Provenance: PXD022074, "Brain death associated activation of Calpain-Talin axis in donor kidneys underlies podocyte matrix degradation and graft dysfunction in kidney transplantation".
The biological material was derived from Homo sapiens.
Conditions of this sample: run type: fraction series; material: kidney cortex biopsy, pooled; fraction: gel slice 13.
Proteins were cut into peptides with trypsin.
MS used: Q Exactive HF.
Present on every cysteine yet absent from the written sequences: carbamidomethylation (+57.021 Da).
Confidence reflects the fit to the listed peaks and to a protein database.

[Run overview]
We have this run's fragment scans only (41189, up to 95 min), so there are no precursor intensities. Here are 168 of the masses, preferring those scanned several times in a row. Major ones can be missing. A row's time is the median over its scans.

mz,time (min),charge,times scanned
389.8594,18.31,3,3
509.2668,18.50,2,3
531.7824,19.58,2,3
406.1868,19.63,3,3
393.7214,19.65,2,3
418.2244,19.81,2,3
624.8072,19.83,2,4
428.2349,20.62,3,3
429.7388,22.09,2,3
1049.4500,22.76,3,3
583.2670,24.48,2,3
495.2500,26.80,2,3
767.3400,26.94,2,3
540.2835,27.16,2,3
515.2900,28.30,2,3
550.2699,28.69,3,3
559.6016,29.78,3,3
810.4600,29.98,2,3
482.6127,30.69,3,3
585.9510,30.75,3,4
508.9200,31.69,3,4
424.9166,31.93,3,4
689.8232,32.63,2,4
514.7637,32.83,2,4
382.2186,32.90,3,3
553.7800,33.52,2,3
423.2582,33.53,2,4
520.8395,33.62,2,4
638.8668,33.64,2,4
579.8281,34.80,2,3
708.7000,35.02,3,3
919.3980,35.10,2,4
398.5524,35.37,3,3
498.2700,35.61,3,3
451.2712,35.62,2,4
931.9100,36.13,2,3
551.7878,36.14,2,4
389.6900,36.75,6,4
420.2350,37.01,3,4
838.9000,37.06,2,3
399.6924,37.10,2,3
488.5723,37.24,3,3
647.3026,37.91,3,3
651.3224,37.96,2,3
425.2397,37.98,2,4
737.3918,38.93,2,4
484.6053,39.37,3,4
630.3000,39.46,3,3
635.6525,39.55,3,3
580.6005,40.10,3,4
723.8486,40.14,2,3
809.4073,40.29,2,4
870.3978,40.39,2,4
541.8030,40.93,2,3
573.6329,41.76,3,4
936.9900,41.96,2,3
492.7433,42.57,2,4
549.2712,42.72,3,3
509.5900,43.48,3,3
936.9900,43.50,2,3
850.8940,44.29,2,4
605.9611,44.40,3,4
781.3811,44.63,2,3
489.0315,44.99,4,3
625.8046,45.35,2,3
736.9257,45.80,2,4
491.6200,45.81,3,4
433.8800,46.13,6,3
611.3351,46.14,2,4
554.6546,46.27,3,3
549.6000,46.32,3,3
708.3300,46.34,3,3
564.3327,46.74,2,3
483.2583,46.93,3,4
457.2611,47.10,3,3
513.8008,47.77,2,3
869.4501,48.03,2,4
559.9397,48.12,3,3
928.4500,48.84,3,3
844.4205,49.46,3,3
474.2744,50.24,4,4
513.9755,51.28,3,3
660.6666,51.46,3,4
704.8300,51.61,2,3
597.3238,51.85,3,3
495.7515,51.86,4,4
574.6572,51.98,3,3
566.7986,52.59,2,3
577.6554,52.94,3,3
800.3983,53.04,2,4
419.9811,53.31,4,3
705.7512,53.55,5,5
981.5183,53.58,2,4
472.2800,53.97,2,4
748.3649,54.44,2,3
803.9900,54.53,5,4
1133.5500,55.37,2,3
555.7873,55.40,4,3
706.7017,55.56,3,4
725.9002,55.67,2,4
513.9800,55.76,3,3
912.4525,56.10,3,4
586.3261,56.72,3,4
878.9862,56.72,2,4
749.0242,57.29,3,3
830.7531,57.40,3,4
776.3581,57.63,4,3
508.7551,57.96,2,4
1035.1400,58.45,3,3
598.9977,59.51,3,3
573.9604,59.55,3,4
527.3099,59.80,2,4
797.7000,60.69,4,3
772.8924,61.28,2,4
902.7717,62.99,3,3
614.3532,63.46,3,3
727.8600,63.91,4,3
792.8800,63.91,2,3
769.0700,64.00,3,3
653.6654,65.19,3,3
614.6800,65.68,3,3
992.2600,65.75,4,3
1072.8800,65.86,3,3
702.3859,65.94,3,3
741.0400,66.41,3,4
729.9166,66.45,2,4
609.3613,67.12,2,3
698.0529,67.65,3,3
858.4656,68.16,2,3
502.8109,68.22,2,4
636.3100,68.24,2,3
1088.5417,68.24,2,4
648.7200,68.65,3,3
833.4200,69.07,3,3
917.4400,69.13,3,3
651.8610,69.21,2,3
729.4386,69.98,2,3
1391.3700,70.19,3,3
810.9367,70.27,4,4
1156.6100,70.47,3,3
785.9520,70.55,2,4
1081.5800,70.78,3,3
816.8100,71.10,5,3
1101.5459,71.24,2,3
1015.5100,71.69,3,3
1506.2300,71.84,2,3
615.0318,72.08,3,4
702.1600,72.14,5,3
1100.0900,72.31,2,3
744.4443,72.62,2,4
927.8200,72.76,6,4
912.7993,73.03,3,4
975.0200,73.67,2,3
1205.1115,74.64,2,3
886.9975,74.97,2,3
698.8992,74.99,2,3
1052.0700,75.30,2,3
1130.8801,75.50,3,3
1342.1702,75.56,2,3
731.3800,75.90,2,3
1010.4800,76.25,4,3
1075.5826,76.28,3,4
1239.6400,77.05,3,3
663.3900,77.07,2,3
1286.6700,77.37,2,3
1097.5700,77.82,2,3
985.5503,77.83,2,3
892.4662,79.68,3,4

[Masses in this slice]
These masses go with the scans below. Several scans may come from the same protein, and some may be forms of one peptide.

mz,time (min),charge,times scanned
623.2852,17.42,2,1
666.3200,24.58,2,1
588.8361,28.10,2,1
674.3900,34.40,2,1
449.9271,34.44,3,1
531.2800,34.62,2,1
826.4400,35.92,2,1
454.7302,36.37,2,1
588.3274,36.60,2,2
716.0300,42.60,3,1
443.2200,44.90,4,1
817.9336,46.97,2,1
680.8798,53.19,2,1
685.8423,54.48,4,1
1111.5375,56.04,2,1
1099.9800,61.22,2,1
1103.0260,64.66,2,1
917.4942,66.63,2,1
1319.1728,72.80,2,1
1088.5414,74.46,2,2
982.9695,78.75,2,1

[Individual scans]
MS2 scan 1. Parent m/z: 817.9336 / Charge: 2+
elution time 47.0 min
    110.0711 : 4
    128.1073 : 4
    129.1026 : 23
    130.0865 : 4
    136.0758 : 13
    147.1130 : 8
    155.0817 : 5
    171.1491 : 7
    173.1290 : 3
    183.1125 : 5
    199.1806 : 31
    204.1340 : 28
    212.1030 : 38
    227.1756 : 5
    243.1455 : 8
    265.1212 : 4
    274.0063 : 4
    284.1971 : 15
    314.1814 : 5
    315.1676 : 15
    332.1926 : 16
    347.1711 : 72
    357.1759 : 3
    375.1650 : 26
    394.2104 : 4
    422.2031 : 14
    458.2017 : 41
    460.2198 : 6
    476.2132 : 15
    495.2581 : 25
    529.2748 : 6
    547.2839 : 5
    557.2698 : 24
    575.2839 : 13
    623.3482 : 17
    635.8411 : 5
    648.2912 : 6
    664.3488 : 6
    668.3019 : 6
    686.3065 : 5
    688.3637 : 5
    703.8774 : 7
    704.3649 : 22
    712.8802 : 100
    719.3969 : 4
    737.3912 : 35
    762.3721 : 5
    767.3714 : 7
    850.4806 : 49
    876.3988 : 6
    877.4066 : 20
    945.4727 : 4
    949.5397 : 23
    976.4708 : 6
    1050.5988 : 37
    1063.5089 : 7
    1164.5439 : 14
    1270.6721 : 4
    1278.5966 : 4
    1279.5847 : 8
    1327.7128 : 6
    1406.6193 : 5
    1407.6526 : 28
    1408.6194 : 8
First choice: [Gln->pyro-Glu]-QVPGGYTVINKYQGK
Match confidence: 99%
Annotated peaks: 129.1026 is y1-18; 130.0865 is y1-17; 136.0758 is imm. Y; 147.1130 is y1; 155.0817 is internal PG; 183.1125 is a2; 204.1340 is y2; 212.1030 is internal PGG; 243.1455 is internal NK; 314.1814 is y3-18; 315.1676 is y3-17; 332.1926 is y3; 347.1711 is b4-18; 375.1650 is internal PGGY; 394.2104 is a5; 422.2031 is b5; 476.2132 is internal PGGYT; 495.2581 is y4; 575.2839 is internal PGGYTV; 623.3482 is y5; 635.8411 is y11^2; 664.3488 is y12^2; 668.3019 is b7-18; 686.3065 is b7; 703.8774 is y13-18^2; 704.3649 is y13-17^2; 712.8802 is y13^2; 737.3912 is y6; 767.3714 is b8-18; 850.4806 is y7; 949.5397 is y8; 1050.5988 is y9; 1270.6721 is y11; 1327.7128 is y12

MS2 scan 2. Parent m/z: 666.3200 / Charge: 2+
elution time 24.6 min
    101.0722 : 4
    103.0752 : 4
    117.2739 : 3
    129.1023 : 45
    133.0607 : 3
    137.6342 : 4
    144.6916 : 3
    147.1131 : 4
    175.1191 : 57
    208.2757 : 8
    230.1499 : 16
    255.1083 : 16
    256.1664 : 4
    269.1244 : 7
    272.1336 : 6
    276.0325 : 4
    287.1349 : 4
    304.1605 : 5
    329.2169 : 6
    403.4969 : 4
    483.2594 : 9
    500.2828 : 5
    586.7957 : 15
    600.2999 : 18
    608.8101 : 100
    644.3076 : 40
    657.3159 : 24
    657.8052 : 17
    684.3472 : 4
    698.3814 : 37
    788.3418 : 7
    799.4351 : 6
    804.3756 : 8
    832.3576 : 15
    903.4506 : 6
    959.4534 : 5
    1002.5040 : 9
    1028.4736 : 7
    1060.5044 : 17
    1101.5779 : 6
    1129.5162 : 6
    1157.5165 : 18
First choice: DRTCTPTPVER
Match confidence: 99%
Annotated peaks: 175.1191 is y1; 255.1083 is b2-17; 272.1336 is b2; 287.1349 is y2-17; 304.1605 is y2; 483.2594 is y4-17; 500.2828 is y4; 600.2999 is y10-17^2; 608.8101 is y10^2; 657.3159 is precursor-18^2; 657.8052 is precursor-17^2; 698.3814 is y6; 799.4351 is y7; 832.3576 is b7; 959.4534 is y8; 1028.4736 is b9; 1060.5044 is y9; 1157.5165 is b10

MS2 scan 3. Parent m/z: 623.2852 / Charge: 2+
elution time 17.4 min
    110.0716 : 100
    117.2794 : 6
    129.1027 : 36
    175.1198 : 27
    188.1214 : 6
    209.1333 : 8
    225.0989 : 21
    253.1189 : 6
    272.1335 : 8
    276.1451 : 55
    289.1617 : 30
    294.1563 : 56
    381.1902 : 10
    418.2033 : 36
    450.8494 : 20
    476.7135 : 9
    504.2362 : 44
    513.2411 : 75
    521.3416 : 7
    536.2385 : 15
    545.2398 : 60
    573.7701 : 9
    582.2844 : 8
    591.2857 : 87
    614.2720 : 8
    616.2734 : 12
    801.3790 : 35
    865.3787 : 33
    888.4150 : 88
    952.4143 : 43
First choice: GVHSGKM[Oxidation]DENR
Match confidence: 99%
Annotated peaks: 110.0716 is imm. H; 129.1027 is a2; 175.1198 is y1; 225.0989 is internal HS; 272.1335 is y2-17; 276.1451 is b3-18; 289.1617 is y2; 294.1563 is b3; 381.1902 is b4; 418.2033 is y3; 476.7135 is y8^2; 513.2411 is y9-64^2; 536.2385 is b10^2; 545.2398 is y9^2; 591.2857 is precursor-64^2; 614.2720 is precursor-18^2; 865.3787 is y7; 888.4150 is y8-64; 952.4143 is y8

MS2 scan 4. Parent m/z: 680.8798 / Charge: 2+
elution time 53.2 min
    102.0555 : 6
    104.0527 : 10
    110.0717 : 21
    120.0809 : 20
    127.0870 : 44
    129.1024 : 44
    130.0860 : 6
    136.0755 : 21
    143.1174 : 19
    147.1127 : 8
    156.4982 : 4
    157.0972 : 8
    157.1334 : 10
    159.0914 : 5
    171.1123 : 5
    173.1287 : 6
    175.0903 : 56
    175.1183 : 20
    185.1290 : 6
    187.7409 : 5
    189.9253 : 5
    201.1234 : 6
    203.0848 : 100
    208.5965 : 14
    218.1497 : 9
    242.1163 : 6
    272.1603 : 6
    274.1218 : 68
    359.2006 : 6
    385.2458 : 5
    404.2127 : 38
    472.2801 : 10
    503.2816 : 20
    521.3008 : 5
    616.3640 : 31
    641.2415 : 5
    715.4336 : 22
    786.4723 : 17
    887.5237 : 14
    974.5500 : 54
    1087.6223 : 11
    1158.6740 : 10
First choice: MAALSGVRWLTR
Match confidence: 90%
Annotated peaks: 104.0527 is imm. M; 129.1024 is internal GV-28; 157.0972 is internal GV; 157.1334 is internal AL-28; 159.0914 is imm. W; 173.1287 is internal LS-28; 175.0903 is a2; 175.1183 is y1; 185.1290 is internal AL; 201.1234 is internal LS; 203.0848 is b2; 272.1603 is internal ALS; 274.1218 is b3; 887.5237 is y7; 974.5500 is y8; 1087.6223 is y9; 1158.6740 is y10

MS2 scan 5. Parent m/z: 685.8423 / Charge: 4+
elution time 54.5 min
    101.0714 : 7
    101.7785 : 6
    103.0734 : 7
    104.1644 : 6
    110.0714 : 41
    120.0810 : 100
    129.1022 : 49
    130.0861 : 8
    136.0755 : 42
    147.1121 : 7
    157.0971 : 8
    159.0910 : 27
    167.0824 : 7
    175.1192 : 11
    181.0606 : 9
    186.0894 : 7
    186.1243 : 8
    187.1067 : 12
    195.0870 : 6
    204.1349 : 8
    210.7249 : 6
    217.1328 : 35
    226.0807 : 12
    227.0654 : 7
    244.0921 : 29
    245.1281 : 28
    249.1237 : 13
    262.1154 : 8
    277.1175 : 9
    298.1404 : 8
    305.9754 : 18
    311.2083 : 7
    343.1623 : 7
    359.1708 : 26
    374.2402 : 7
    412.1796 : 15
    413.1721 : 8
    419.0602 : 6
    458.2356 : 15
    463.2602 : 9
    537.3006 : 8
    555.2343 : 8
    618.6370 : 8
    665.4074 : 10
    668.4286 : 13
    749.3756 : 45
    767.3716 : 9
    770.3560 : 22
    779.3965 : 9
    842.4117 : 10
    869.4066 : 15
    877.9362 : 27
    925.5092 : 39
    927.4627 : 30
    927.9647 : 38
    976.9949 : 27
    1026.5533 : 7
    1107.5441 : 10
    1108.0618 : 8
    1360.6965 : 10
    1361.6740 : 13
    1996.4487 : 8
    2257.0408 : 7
First choice: QDVSPFNVVAWHGNYTPYKYNLK
Match confidence: 99%
Annotated peaks: 101.0714 is a1; 110.0714 is imm. H; 120.0810 is imm. F; 129.1022 is y1-18; 130.0861 is y1-17; 136.0755 is imm. Y; 147.1121 is y1; 159.0910 is imm. W; 187.1067 is internal VS; 195.0870 is internal HG; 217.1328 is internal PF-28; 226.0807 is b2-18; 227.0654 is b2-17; 244.0921 is b2; 245.1281 is internal PF; 262.1154 is internal FN; 343.1623 is b3; 359.1708 is internal PFN; 374.2402 is y3; 412.1796 is b4-18; 413.1721 is b4-17; 458.2356 is internal PFNV; 463.2602 is y7^2; 537.3006 is y4; 618.6370 is y15^3; 665.4074 is y5; 749.3756 is y12^2; 767.3716 is b14-18^2; 770.3560 is b7-18; 842.4117 is y13^2; 869.4066 is b8-18; 877.9362 is y14^2; 925.5092 is y7; 927.4627 is y15^2; 927.9647 is y15^2 iso1; 976.9949 is y16^2; 1026.5533 is y8; 1107.5441 is y18^2; 1360.6965 is y11

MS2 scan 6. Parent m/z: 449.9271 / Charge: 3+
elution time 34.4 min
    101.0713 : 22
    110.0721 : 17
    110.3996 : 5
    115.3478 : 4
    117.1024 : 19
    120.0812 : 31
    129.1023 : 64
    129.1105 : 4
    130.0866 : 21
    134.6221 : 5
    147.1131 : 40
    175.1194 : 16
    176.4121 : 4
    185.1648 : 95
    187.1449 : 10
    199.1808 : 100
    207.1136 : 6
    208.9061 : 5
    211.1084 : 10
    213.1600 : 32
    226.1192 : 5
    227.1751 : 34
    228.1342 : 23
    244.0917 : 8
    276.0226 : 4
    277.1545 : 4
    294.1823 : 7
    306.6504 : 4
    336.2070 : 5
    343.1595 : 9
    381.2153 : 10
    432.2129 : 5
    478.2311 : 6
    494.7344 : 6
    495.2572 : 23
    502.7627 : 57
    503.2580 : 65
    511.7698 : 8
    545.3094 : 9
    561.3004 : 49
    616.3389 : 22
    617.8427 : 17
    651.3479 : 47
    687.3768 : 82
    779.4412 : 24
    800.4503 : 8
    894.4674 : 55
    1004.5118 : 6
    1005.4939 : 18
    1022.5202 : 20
First choice: ILVQDKGVNSFK
Match confidence: 99%
Annotated peaks: 101.0713 is imm. Q; 120.0812 is imm. F; 129.1023 is y1-18; 130.0866 is y1-17; 147.1131 is y1; 185.1648 is internal LV-28; 199.1808 is a2; 213.1600 is internal LV; 227.1751 is b2; 228.1342 is internal VQ; 244.0917 is internal QD; 277.1545 is y2-17; 294.1823 is y2; 343.1595 is internal VQD; 381.2153 is y3; 478.2311 is y4-17; 495.2572 is y4; 502.7627 is y9-18^2; 503.2580 is y9-17^2; 511.7698 is y9^2; 561.3004 is y10^2; 617.8427 is y11^2; 651.3479 is y6; 779.4412 is y7; 894.4674 is y8; 1004.5118 is y9-18; 1005.4939 is y9-17; 1022.5202 is y9

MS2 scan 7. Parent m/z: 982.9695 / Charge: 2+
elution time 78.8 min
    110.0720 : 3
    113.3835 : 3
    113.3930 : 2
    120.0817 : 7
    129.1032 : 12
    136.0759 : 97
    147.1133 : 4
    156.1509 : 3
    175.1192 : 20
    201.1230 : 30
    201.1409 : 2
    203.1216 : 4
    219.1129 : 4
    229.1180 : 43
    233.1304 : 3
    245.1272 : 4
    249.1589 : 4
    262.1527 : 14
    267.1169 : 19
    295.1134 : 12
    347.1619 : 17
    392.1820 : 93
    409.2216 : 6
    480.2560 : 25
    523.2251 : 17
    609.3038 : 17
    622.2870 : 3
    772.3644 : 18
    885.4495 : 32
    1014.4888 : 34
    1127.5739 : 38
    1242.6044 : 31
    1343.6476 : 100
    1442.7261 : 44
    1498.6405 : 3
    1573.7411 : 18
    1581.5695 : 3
First choice: DLYMVTDLELYEAFSR
Match confidence: 99%
Annotated peaks: 120.0817 is imm. F; 136.0759 is imm. Y; 175.1192 is y1; 201.1230 is a2; 219.1129 is internal AF; 229.1180 is b2; 245.1272 is y2-17; 262.1527 is y2; 267.1169 is internal YM-28; 295.1134 is internal YM; 392.1820 is b3; 409.2216 is y3; 480.2560 is y4; 523.2251 is b4; 609.3038 is y5; 622.2870 is b5; 772.3644 is y6; 885.4495 is y7; 1014.4888 is y8; 1127.5739 is y9; 1242.6044 is y10; 1343.6476 is y11; 1442.7261 is y12; 1573.7411 is y13

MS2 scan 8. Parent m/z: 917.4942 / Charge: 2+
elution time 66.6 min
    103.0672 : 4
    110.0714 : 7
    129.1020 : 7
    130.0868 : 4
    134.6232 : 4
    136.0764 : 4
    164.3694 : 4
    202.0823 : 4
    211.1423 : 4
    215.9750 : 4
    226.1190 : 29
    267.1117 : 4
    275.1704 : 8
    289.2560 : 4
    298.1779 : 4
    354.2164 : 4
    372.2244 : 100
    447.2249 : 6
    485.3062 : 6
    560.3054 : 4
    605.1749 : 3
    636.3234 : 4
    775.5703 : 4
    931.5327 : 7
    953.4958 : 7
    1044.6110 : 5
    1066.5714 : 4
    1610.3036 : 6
First choice: AALSGGTTMIIDFAIPQK
Match confidence: 90%
Annotated peaks: 129.1020 is y1-18; 130.0868 is y1-17; 202.0823 is internal SGG; 211.1423 is internal IP; 226.1190 is internal PQ; 275.1704 is y2; 354.2164 is y3-18; 372.2244 is y3; 447.2249 is internal TTMI; 485.3062 is y4; 931.5327 is y8; 1044.6110 is y9

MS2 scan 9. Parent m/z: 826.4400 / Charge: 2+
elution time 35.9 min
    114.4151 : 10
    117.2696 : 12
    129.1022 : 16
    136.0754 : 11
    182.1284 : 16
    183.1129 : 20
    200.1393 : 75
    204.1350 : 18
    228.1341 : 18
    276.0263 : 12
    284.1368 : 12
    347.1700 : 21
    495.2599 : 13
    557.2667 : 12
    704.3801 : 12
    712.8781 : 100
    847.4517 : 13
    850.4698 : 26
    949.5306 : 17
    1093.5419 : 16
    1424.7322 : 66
Relative to scan 1, this peptide measures about 17.01 Da heavier. Recurring here: scan 1's y2, y4, y7, y8 and y13^2.
First choice: QVPGGYTVINKYQGK
Match confidence: 90%
Annotated peaks: 129.1022 is y1-18; 136.0754 is imm. Y; 200.1393 is a2; 204.1350 is y2; 228.1341 is b2; 495.2599 is y4; 704.3801 is y13-17^2; 712.8781 is y13^2; 850.4698 is y7; 949.5306 is y8; 1424.7322 is y13

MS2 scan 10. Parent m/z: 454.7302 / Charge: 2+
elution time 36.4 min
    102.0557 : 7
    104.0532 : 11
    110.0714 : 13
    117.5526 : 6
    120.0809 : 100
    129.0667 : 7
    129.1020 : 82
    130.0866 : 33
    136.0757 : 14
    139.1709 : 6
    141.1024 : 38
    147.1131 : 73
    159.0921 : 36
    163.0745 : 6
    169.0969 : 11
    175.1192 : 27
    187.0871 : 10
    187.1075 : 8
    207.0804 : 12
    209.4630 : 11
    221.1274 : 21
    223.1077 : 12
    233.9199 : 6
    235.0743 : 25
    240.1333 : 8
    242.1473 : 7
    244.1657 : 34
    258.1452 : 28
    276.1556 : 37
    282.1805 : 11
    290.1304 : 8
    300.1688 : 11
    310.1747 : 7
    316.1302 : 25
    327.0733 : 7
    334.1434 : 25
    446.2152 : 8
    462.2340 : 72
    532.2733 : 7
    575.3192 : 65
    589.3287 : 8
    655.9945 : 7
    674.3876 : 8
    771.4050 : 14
First choice: M[Oxidation]SVIWEK
Match confidence: 99%
Annotated peaks: 102.0557 is imm. E; 104.0532 is imm. M; 129.1020 is y1-18; 130.0866 is y1-17; 147.1131 is y1; 159.0921 is imm. W; 169.0969 is internal SV-18; 187.1075 is internal SV; 207.0804 is a2; 235.0743 is b2; 258.1452 is y2-18; 276.1556 is y2; 300.1688 is internal IW; 316.1302 is b3-18; 334.1434 is b3; 446.2152 is precursor-17^2; 462.2340 is y3; 575.3192 is y4; 674.3876 is y5

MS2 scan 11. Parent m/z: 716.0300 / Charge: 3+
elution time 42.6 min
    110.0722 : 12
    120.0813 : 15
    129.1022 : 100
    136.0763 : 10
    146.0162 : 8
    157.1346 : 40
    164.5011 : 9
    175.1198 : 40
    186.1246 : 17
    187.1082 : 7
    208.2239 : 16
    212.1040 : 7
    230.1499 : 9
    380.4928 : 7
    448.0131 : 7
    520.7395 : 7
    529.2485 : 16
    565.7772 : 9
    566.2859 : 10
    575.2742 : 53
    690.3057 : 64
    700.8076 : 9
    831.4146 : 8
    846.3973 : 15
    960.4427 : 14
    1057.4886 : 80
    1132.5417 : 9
First choice: ALGKDDFTKIPNGVN[Deamidated]GVEDR
Match confidence: 90%
Annotated peaks: 120.0813 is imm. F; 157.1346 is a2; 175.1198 is y1; 186.1246 is internal GK; 212.1040 is internal PN; 230.1499 is internal TK; 520.7395 is y10-17^2; 529.2485 is y10^2; 575.2742 is y5; 690.3057 is y6; 831.4146 is y15^2; 846.3973 is y8; 960.4427 is y9; 1057.4886 is y10

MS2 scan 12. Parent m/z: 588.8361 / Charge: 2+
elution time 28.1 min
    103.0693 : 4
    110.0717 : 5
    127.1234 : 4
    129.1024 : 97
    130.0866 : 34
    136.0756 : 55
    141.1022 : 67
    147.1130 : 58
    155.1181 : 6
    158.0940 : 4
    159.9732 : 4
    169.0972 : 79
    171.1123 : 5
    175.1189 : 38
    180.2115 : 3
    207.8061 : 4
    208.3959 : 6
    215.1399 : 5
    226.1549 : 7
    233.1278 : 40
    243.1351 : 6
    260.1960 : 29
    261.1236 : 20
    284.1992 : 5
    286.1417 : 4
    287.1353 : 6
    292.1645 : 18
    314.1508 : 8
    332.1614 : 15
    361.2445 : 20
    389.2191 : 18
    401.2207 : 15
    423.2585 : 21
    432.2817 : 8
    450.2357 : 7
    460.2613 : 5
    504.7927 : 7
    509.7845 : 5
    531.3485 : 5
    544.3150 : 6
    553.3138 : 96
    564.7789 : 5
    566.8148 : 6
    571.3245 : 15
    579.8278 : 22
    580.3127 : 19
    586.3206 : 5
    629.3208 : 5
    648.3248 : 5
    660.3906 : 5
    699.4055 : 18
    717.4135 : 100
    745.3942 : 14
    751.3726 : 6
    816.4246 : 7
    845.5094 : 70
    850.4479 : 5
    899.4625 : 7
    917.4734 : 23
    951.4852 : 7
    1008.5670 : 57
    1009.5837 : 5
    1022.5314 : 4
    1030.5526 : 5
First choice: APYKGEVATLK
Match confidence: 99%
Annotated peaks: 129.1024 is y1-18; 130.0866 is y1-17; 136.0756 is imm. Y; 141.1022 is a2; 147.1130 is y1; 169.0972 is b2; 171.1123 is internal VA; 215.1399 is internal TL; 233.1278 is internal PY-28; 260.1960 is y2; 261.1236 is internal PY; 286.1417 is internal GEV; 292.1645 is internal YK; 314.1508 is b3-18; 332.1614 is b3; 361.2445 is y3; 389.2191 is internal PYK; 423.2585 is y8^2; 432.2817 is y4; 450.2357 is b9-18^2; 460.2613 is b4; 504.7927 is y9^2; 531.3485 is y5; 544.3150 is y10-18^2; 553.3138 is y10^2; 579.8278 is precursor-18^2; 580.3127 is precursor-17^2; 660.3906 is y6; 699.4055 is y7-18; 717.4135 is y7; 745.3942 is b7; 816.4246 is b8; 845.5094 is y8; 899.4625 is b9-18; 917.4734 is b9; 1008.5670 is y9; 1030.5526 is b10

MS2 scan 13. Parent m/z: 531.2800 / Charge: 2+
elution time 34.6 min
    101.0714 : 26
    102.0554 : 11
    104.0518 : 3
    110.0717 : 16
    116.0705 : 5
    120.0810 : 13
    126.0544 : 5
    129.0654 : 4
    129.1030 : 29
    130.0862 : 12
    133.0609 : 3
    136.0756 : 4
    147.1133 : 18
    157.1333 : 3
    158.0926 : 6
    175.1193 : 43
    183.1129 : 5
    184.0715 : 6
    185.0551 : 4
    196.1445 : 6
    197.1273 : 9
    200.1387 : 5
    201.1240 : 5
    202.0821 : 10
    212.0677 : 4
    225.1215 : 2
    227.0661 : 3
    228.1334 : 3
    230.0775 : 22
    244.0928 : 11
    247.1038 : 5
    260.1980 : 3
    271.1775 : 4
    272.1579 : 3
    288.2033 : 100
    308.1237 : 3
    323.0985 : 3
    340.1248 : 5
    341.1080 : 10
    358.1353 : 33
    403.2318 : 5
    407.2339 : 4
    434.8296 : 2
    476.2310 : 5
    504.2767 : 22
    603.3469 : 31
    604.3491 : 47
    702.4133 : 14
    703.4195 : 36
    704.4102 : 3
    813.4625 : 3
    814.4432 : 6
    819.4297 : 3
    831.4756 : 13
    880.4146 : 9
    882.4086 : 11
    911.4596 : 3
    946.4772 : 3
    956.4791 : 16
First choice: TVEEVTVER
Match confidence: 80%
Annotated peaks: 102.0554 is imm. E; 158.0926 is y1-17; 175.1193 is y1; 183.1129 is b2-18; 201.1240 is b2; 403.2318 is y3; 504.2767 is y4; 603.3469 is y5

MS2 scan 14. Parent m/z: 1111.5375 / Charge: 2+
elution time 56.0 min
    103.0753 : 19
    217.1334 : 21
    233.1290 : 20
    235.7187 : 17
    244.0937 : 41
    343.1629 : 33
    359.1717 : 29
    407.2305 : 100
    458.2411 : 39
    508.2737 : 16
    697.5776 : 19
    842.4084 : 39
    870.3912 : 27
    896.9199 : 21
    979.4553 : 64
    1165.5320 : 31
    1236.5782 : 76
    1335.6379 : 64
Against scan 5, this peptide measures about 518.28 Da lighter. Recurring here: scan 5's b2 and b3. Shifted by that mass: that scan's y7 to 407.2305 (y3 here), y8 to 508.2737 (y4 here), y11 to 842.4084 (y7 here).
First choice: QDVSPFNVVAWHGNYTPYK
Match confidence: 99%
Annotated peaks: 244.0937 is b2; 343.1629 is b3; 359.1717 is internal PFN; 407.2305 is y3; 458.2411 is internal PFNV; 508.2737 is y4; 842.4084 is y7; 870.3912 is b8-17; 979.4553 is y8; 1165.5320 is y9; 1236.5782 is y10; 1335.6379 is y11

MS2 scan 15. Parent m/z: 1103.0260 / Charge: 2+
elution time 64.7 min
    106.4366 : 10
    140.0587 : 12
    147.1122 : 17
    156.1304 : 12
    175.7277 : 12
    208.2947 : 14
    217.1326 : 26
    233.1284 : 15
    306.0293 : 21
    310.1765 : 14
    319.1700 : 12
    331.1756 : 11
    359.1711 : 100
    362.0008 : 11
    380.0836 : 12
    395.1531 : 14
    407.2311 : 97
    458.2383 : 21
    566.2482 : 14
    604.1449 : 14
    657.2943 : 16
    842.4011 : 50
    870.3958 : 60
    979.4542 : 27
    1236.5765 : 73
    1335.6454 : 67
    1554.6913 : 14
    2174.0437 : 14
Relative to scan 14, the neutral mass is about 17.02 Da lighter. The peaks in common include that scan's y3, y7, y8, y10 and y11.
First choice: [Gln->pyro-Glu]-QDVSPFNVVAWHGNYTPYK
Match confidence: 90%
Annotated peaks: 147.1122 is y1; 310.1765 is y2; 359.1711 is internal PFN; 395.1531 is b4-18; 407.2311 is y3; 458.2383 is internal PFNV; 842.4011 is y7; 870.3958 is b8; 979.4542 is y8; 1236.5765 is y10; 1335.6454 is y11

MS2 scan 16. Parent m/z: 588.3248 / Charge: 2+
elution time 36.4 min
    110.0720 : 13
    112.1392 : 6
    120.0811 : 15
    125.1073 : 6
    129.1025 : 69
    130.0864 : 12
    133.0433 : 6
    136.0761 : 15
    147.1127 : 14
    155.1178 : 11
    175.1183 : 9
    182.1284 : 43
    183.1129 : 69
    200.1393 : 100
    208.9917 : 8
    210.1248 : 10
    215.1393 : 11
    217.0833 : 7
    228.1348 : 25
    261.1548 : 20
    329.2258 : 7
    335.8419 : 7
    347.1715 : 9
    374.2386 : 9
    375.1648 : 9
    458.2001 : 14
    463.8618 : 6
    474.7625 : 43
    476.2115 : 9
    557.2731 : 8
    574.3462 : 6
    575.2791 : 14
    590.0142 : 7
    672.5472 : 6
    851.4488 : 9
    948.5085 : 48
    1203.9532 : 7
Against scan 9, this peptide measures about 476.23 Da lighter. Shared peaks include that scan's b2. Moved by the same mass, divided by the ion's charge: scan 9's y7 to 374.2386 (y3 here), y13 to 948.5085 (y9 here), y13^2 to 474.7625 (y9^2 here).
First choice: QVPGGYTVINK
Match confidence: 99%
Annotated peaks: 129.1025 is y1-18; 130.0864 is y1-17; 136.0761 is imm. Y; 147.1127 is y1; 200.1393 is a2; 210.1248 is b2-18; 228.1348 is b2; 261.1548 is y2; 374.2386 is y3; 375.1648 is internal PGGY; 474.7625 is y9^2; 476.2115 is internal PGGYT; 574.3462 is y5; 575.2791 is internal PGGYTV; 851.4488 is y8; 948.5085 is y9

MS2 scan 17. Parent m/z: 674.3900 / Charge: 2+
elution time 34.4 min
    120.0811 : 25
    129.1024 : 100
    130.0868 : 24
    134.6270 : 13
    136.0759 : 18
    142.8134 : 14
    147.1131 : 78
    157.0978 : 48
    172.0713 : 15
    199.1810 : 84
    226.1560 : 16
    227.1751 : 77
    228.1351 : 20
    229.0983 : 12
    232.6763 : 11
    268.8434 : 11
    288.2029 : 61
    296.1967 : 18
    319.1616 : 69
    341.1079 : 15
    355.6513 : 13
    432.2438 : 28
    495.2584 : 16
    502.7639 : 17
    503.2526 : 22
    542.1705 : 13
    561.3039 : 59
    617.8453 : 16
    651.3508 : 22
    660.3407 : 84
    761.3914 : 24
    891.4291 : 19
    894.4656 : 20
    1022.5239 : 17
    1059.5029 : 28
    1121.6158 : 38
The same neutral mass as scan 6, in a different charge state and at about the same time. Shared peaks include scan 6's b2, y1, y4, y6, y8, y9, y10^2 and y11^2.
First choice: ILVQDKGVNSFK
Match confidence: 90%
Annotated peaks: 120.0811 is imm. F; 129.1024 is y1-18; 130.0868 is y1-17; 147.1131 is y1; 157.0978 is internal GV; 199.1810 is a2; 227.1751 is b2; 228.1351 is internal VQ; 495.2584 is y4; 502.7639 is y9-18^2; 503.2526 is y9-17^2; 561.3039 is y10^2; 617.8453 is y11^2; 651.3508 is y6; 894.4656 is y8; 1022.5239 is y9; 1121.6158 is y10

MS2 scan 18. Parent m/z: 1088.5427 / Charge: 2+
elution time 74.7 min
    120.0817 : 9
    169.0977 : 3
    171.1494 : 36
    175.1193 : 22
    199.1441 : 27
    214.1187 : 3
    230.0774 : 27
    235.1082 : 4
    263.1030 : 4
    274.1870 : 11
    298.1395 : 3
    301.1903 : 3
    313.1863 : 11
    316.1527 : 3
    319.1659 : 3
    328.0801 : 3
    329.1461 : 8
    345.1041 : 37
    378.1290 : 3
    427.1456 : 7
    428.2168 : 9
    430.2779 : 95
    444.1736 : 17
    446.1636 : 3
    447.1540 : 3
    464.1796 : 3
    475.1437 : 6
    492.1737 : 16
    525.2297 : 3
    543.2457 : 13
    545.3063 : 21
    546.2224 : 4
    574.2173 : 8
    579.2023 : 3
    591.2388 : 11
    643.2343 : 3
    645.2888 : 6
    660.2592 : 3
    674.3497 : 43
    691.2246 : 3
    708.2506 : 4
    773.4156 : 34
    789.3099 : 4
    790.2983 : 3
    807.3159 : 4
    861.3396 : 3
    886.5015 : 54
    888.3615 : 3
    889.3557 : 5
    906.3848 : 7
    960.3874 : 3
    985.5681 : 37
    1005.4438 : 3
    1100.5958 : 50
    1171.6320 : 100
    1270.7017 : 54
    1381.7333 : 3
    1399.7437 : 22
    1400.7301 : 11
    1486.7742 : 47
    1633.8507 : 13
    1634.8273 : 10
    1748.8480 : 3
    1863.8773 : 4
First choice: VVNDDFSEVADVLVEDGVVR
Match confidence: 99%
Annotated peaks: 120.0817 is imm. F; 171.1494 is a2; 175.1193 is y1; 199.1441 is b2; 214.1187 is internal VN; 230.0774 is internal ND; 235.1082 is internal FS; 263.1030 is internal DF; 274.1870 is y2; 298.1395 is internal SEV-18; 313.1863 is b3; 316.1527 is internal SEV; 329.1461 is internal VND; 345.1041 is internal NDD; 378.1290 is internal DDF; 428.2168 is b4; 430.2779 is y4; 444.1736 is internal VNDD; 492.1737 is internal NDDF; 525.2297 is b5-18; 543.2457 is b5; 545.3063 is y5; 674.3497 is y6; 773.4156 is y7; 886.5015 is y8; 889.3557 is b8-17; 906.3848 is b8; 985.5681 is y9; 1005.4438 is b9; 1100.5958 is y10; 1171.6320 is y11; 1270.7017 is y12; 1381.7333 is y13-18; 1399.7437 is y13; 1486.7742 is y14; 1633.8507 is y15

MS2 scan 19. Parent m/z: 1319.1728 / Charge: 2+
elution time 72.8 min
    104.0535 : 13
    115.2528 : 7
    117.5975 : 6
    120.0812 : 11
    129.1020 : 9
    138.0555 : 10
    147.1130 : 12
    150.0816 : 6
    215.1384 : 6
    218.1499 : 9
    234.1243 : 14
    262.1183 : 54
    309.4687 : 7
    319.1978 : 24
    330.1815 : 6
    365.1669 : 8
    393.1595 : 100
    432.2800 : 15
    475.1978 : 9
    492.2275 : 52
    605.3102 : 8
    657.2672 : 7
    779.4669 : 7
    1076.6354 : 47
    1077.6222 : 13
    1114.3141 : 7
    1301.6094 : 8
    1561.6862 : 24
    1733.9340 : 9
First choice: NFMVINSVAFDHADPSIFTVLTAK
Match confidence: 90%
Annotated peaks: 104.0535 is imm. M; 120.0812 is imm. F; 129.1020 is y1-18; 147.1130 is y1; 215.1384 is internal LT; 218.1499 is y2; 234.1243 is a2; 262.1183 is b2; 319.1978 is y3; 365.1669 is a3; 393.1595 is b3; 432.2800 is y4; 475.1978 is b4-17; 492.2275 is b4; 605.3102 is b5; 779.4669 is y7; 1076.6354 is y10

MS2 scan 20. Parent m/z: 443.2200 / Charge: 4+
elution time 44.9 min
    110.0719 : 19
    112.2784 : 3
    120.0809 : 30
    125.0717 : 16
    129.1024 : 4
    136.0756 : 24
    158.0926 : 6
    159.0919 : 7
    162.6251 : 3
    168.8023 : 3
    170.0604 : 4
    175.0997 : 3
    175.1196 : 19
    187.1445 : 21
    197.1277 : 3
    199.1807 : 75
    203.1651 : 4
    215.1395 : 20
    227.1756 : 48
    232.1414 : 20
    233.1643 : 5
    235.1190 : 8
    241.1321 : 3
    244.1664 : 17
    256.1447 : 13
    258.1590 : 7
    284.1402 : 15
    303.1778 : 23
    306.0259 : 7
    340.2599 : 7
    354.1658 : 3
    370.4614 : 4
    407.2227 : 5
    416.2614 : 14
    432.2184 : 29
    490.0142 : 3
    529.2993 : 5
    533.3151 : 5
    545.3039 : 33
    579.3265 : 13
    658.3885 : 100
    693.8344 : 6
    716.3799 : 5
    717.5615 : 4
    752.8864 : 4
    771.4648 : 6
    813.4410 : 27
First choice: PWVSDFSHPHYLAGR as its M+1 isotope
Match confidence: 90%
Annotated peaks: 110.0719 is imm. H; 120.0809 is imm. F; 136.0756 is imm. Y; 158.0926 is y1-17; 159.0919 is imm. W; 175.1196 is y1; 232.1414 is y2; 256.1447 is a2; 284.1402 is b2; 303.1778 is y3; 407.2227 is y7^2; 416.2614 is y4; 579.3265 is y5; 693.8344 is y12^2; 716.3799 is y6; 813.4410 is y7

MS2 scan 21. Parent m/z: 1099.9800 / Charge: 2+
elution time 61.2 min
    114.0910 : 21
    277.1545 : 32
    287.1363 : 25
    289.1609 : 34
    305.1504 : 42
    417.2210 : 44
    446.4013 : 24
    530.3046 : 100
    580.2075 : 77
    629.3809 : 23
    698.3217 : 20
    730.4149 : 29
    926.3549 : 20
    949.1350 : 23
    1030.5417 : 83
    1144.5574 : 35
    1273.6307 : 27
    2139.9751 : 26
First choice: [Acetyl]-VYCDMNTENGGWTVIQNR
Match confidence: 85%
Annotated peaks: 114.0910 is a1; 277.1545 is a2; 287.1363 is b2-18; 289.1609 is y2; 305.1504 is b2; 417.2210 is y3; 530.3046 is y4; 580.2075 is b4; 629.3809 is y5; 730.4149 is y6; 1030.5417 is y9; 1273.6307 is y11

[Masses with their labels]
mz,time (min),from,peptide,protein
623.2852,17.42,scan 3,GVHSGKM[Oxidation]DENR,DPYS
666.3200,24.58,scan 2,DRTCTPTPVER,DPYS
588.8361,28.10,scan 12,APYKGEVATLK,DPYS
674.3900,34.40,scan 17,ILVQDKGVNSFK,DPYS
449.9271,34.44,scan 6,ILVQDKGVNSFK,DPYS
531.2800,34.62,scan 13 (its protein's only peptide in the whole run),TVEEVTVER (uncertain),"TJP1, if the peptide is right (rests on one peptide)"
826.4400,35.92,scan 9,QVPGGYTVINKYQGK,HGD
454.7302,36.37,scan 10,M[Oxidation]SVIWEK,DPYS
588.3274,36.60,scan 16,QVPGGYTVINK,HGD
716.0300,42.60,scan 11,ALGKDDFTKIPNGVN[Deamidated]GVEDR,DPYS
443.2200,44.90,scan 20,PWVSDFSHPHYLAGR as its M+1 isotope,-
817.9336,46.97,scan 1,[Gln->pyro-Glu]-QVPGGYTVINKYQGK,HGD
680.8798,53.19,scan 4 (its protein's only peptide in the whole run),MAALSGVRWLTR,IDH3B (rests on one peptide)
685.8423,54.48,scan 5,QDVSPFNVVAWHGNYTPYKYNLK,HGD
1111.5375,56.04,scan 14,QDVSPFNVVAWHGNYTPYK,HGD
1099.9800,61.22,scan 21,[Acetyl]-VYCDMNTENGGWTVIQNR,FGB
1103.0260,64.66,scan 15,[Gln->pyro-Glu]-QDVSPFNVVAWHGNYTPYK,HGD
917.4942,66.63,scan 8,AALSGGTTMIIDFAIPQK,DPYS
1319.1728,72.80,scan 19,NFMVINSVAFDHADPSIFTVLTAK,HGD
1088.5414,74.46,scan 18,VVNDDFSEVADVLVEDGVVR,DPYS
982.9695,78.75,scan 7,DLYMVTDLELYEAFSR,DPYS

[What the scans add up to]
- Scans 1, 5, 9, 14, 15, 16 and 19: 5 peptides of Homogentisate 1,2-dioxygenase (HGD, Q93099). These scans cover residues 238-252 and 258-304 of its 445 residues.
- Scans 2, 3, 6, 7, 8, 10, 11, 12, 17 and 18: 9 peptides of Dihydropyrimidinase (DPYS, Q14117). These scans cover residues 14-33, 89-106, 148-159, 166-181, 336-373 and 480-501 of its 519 residues.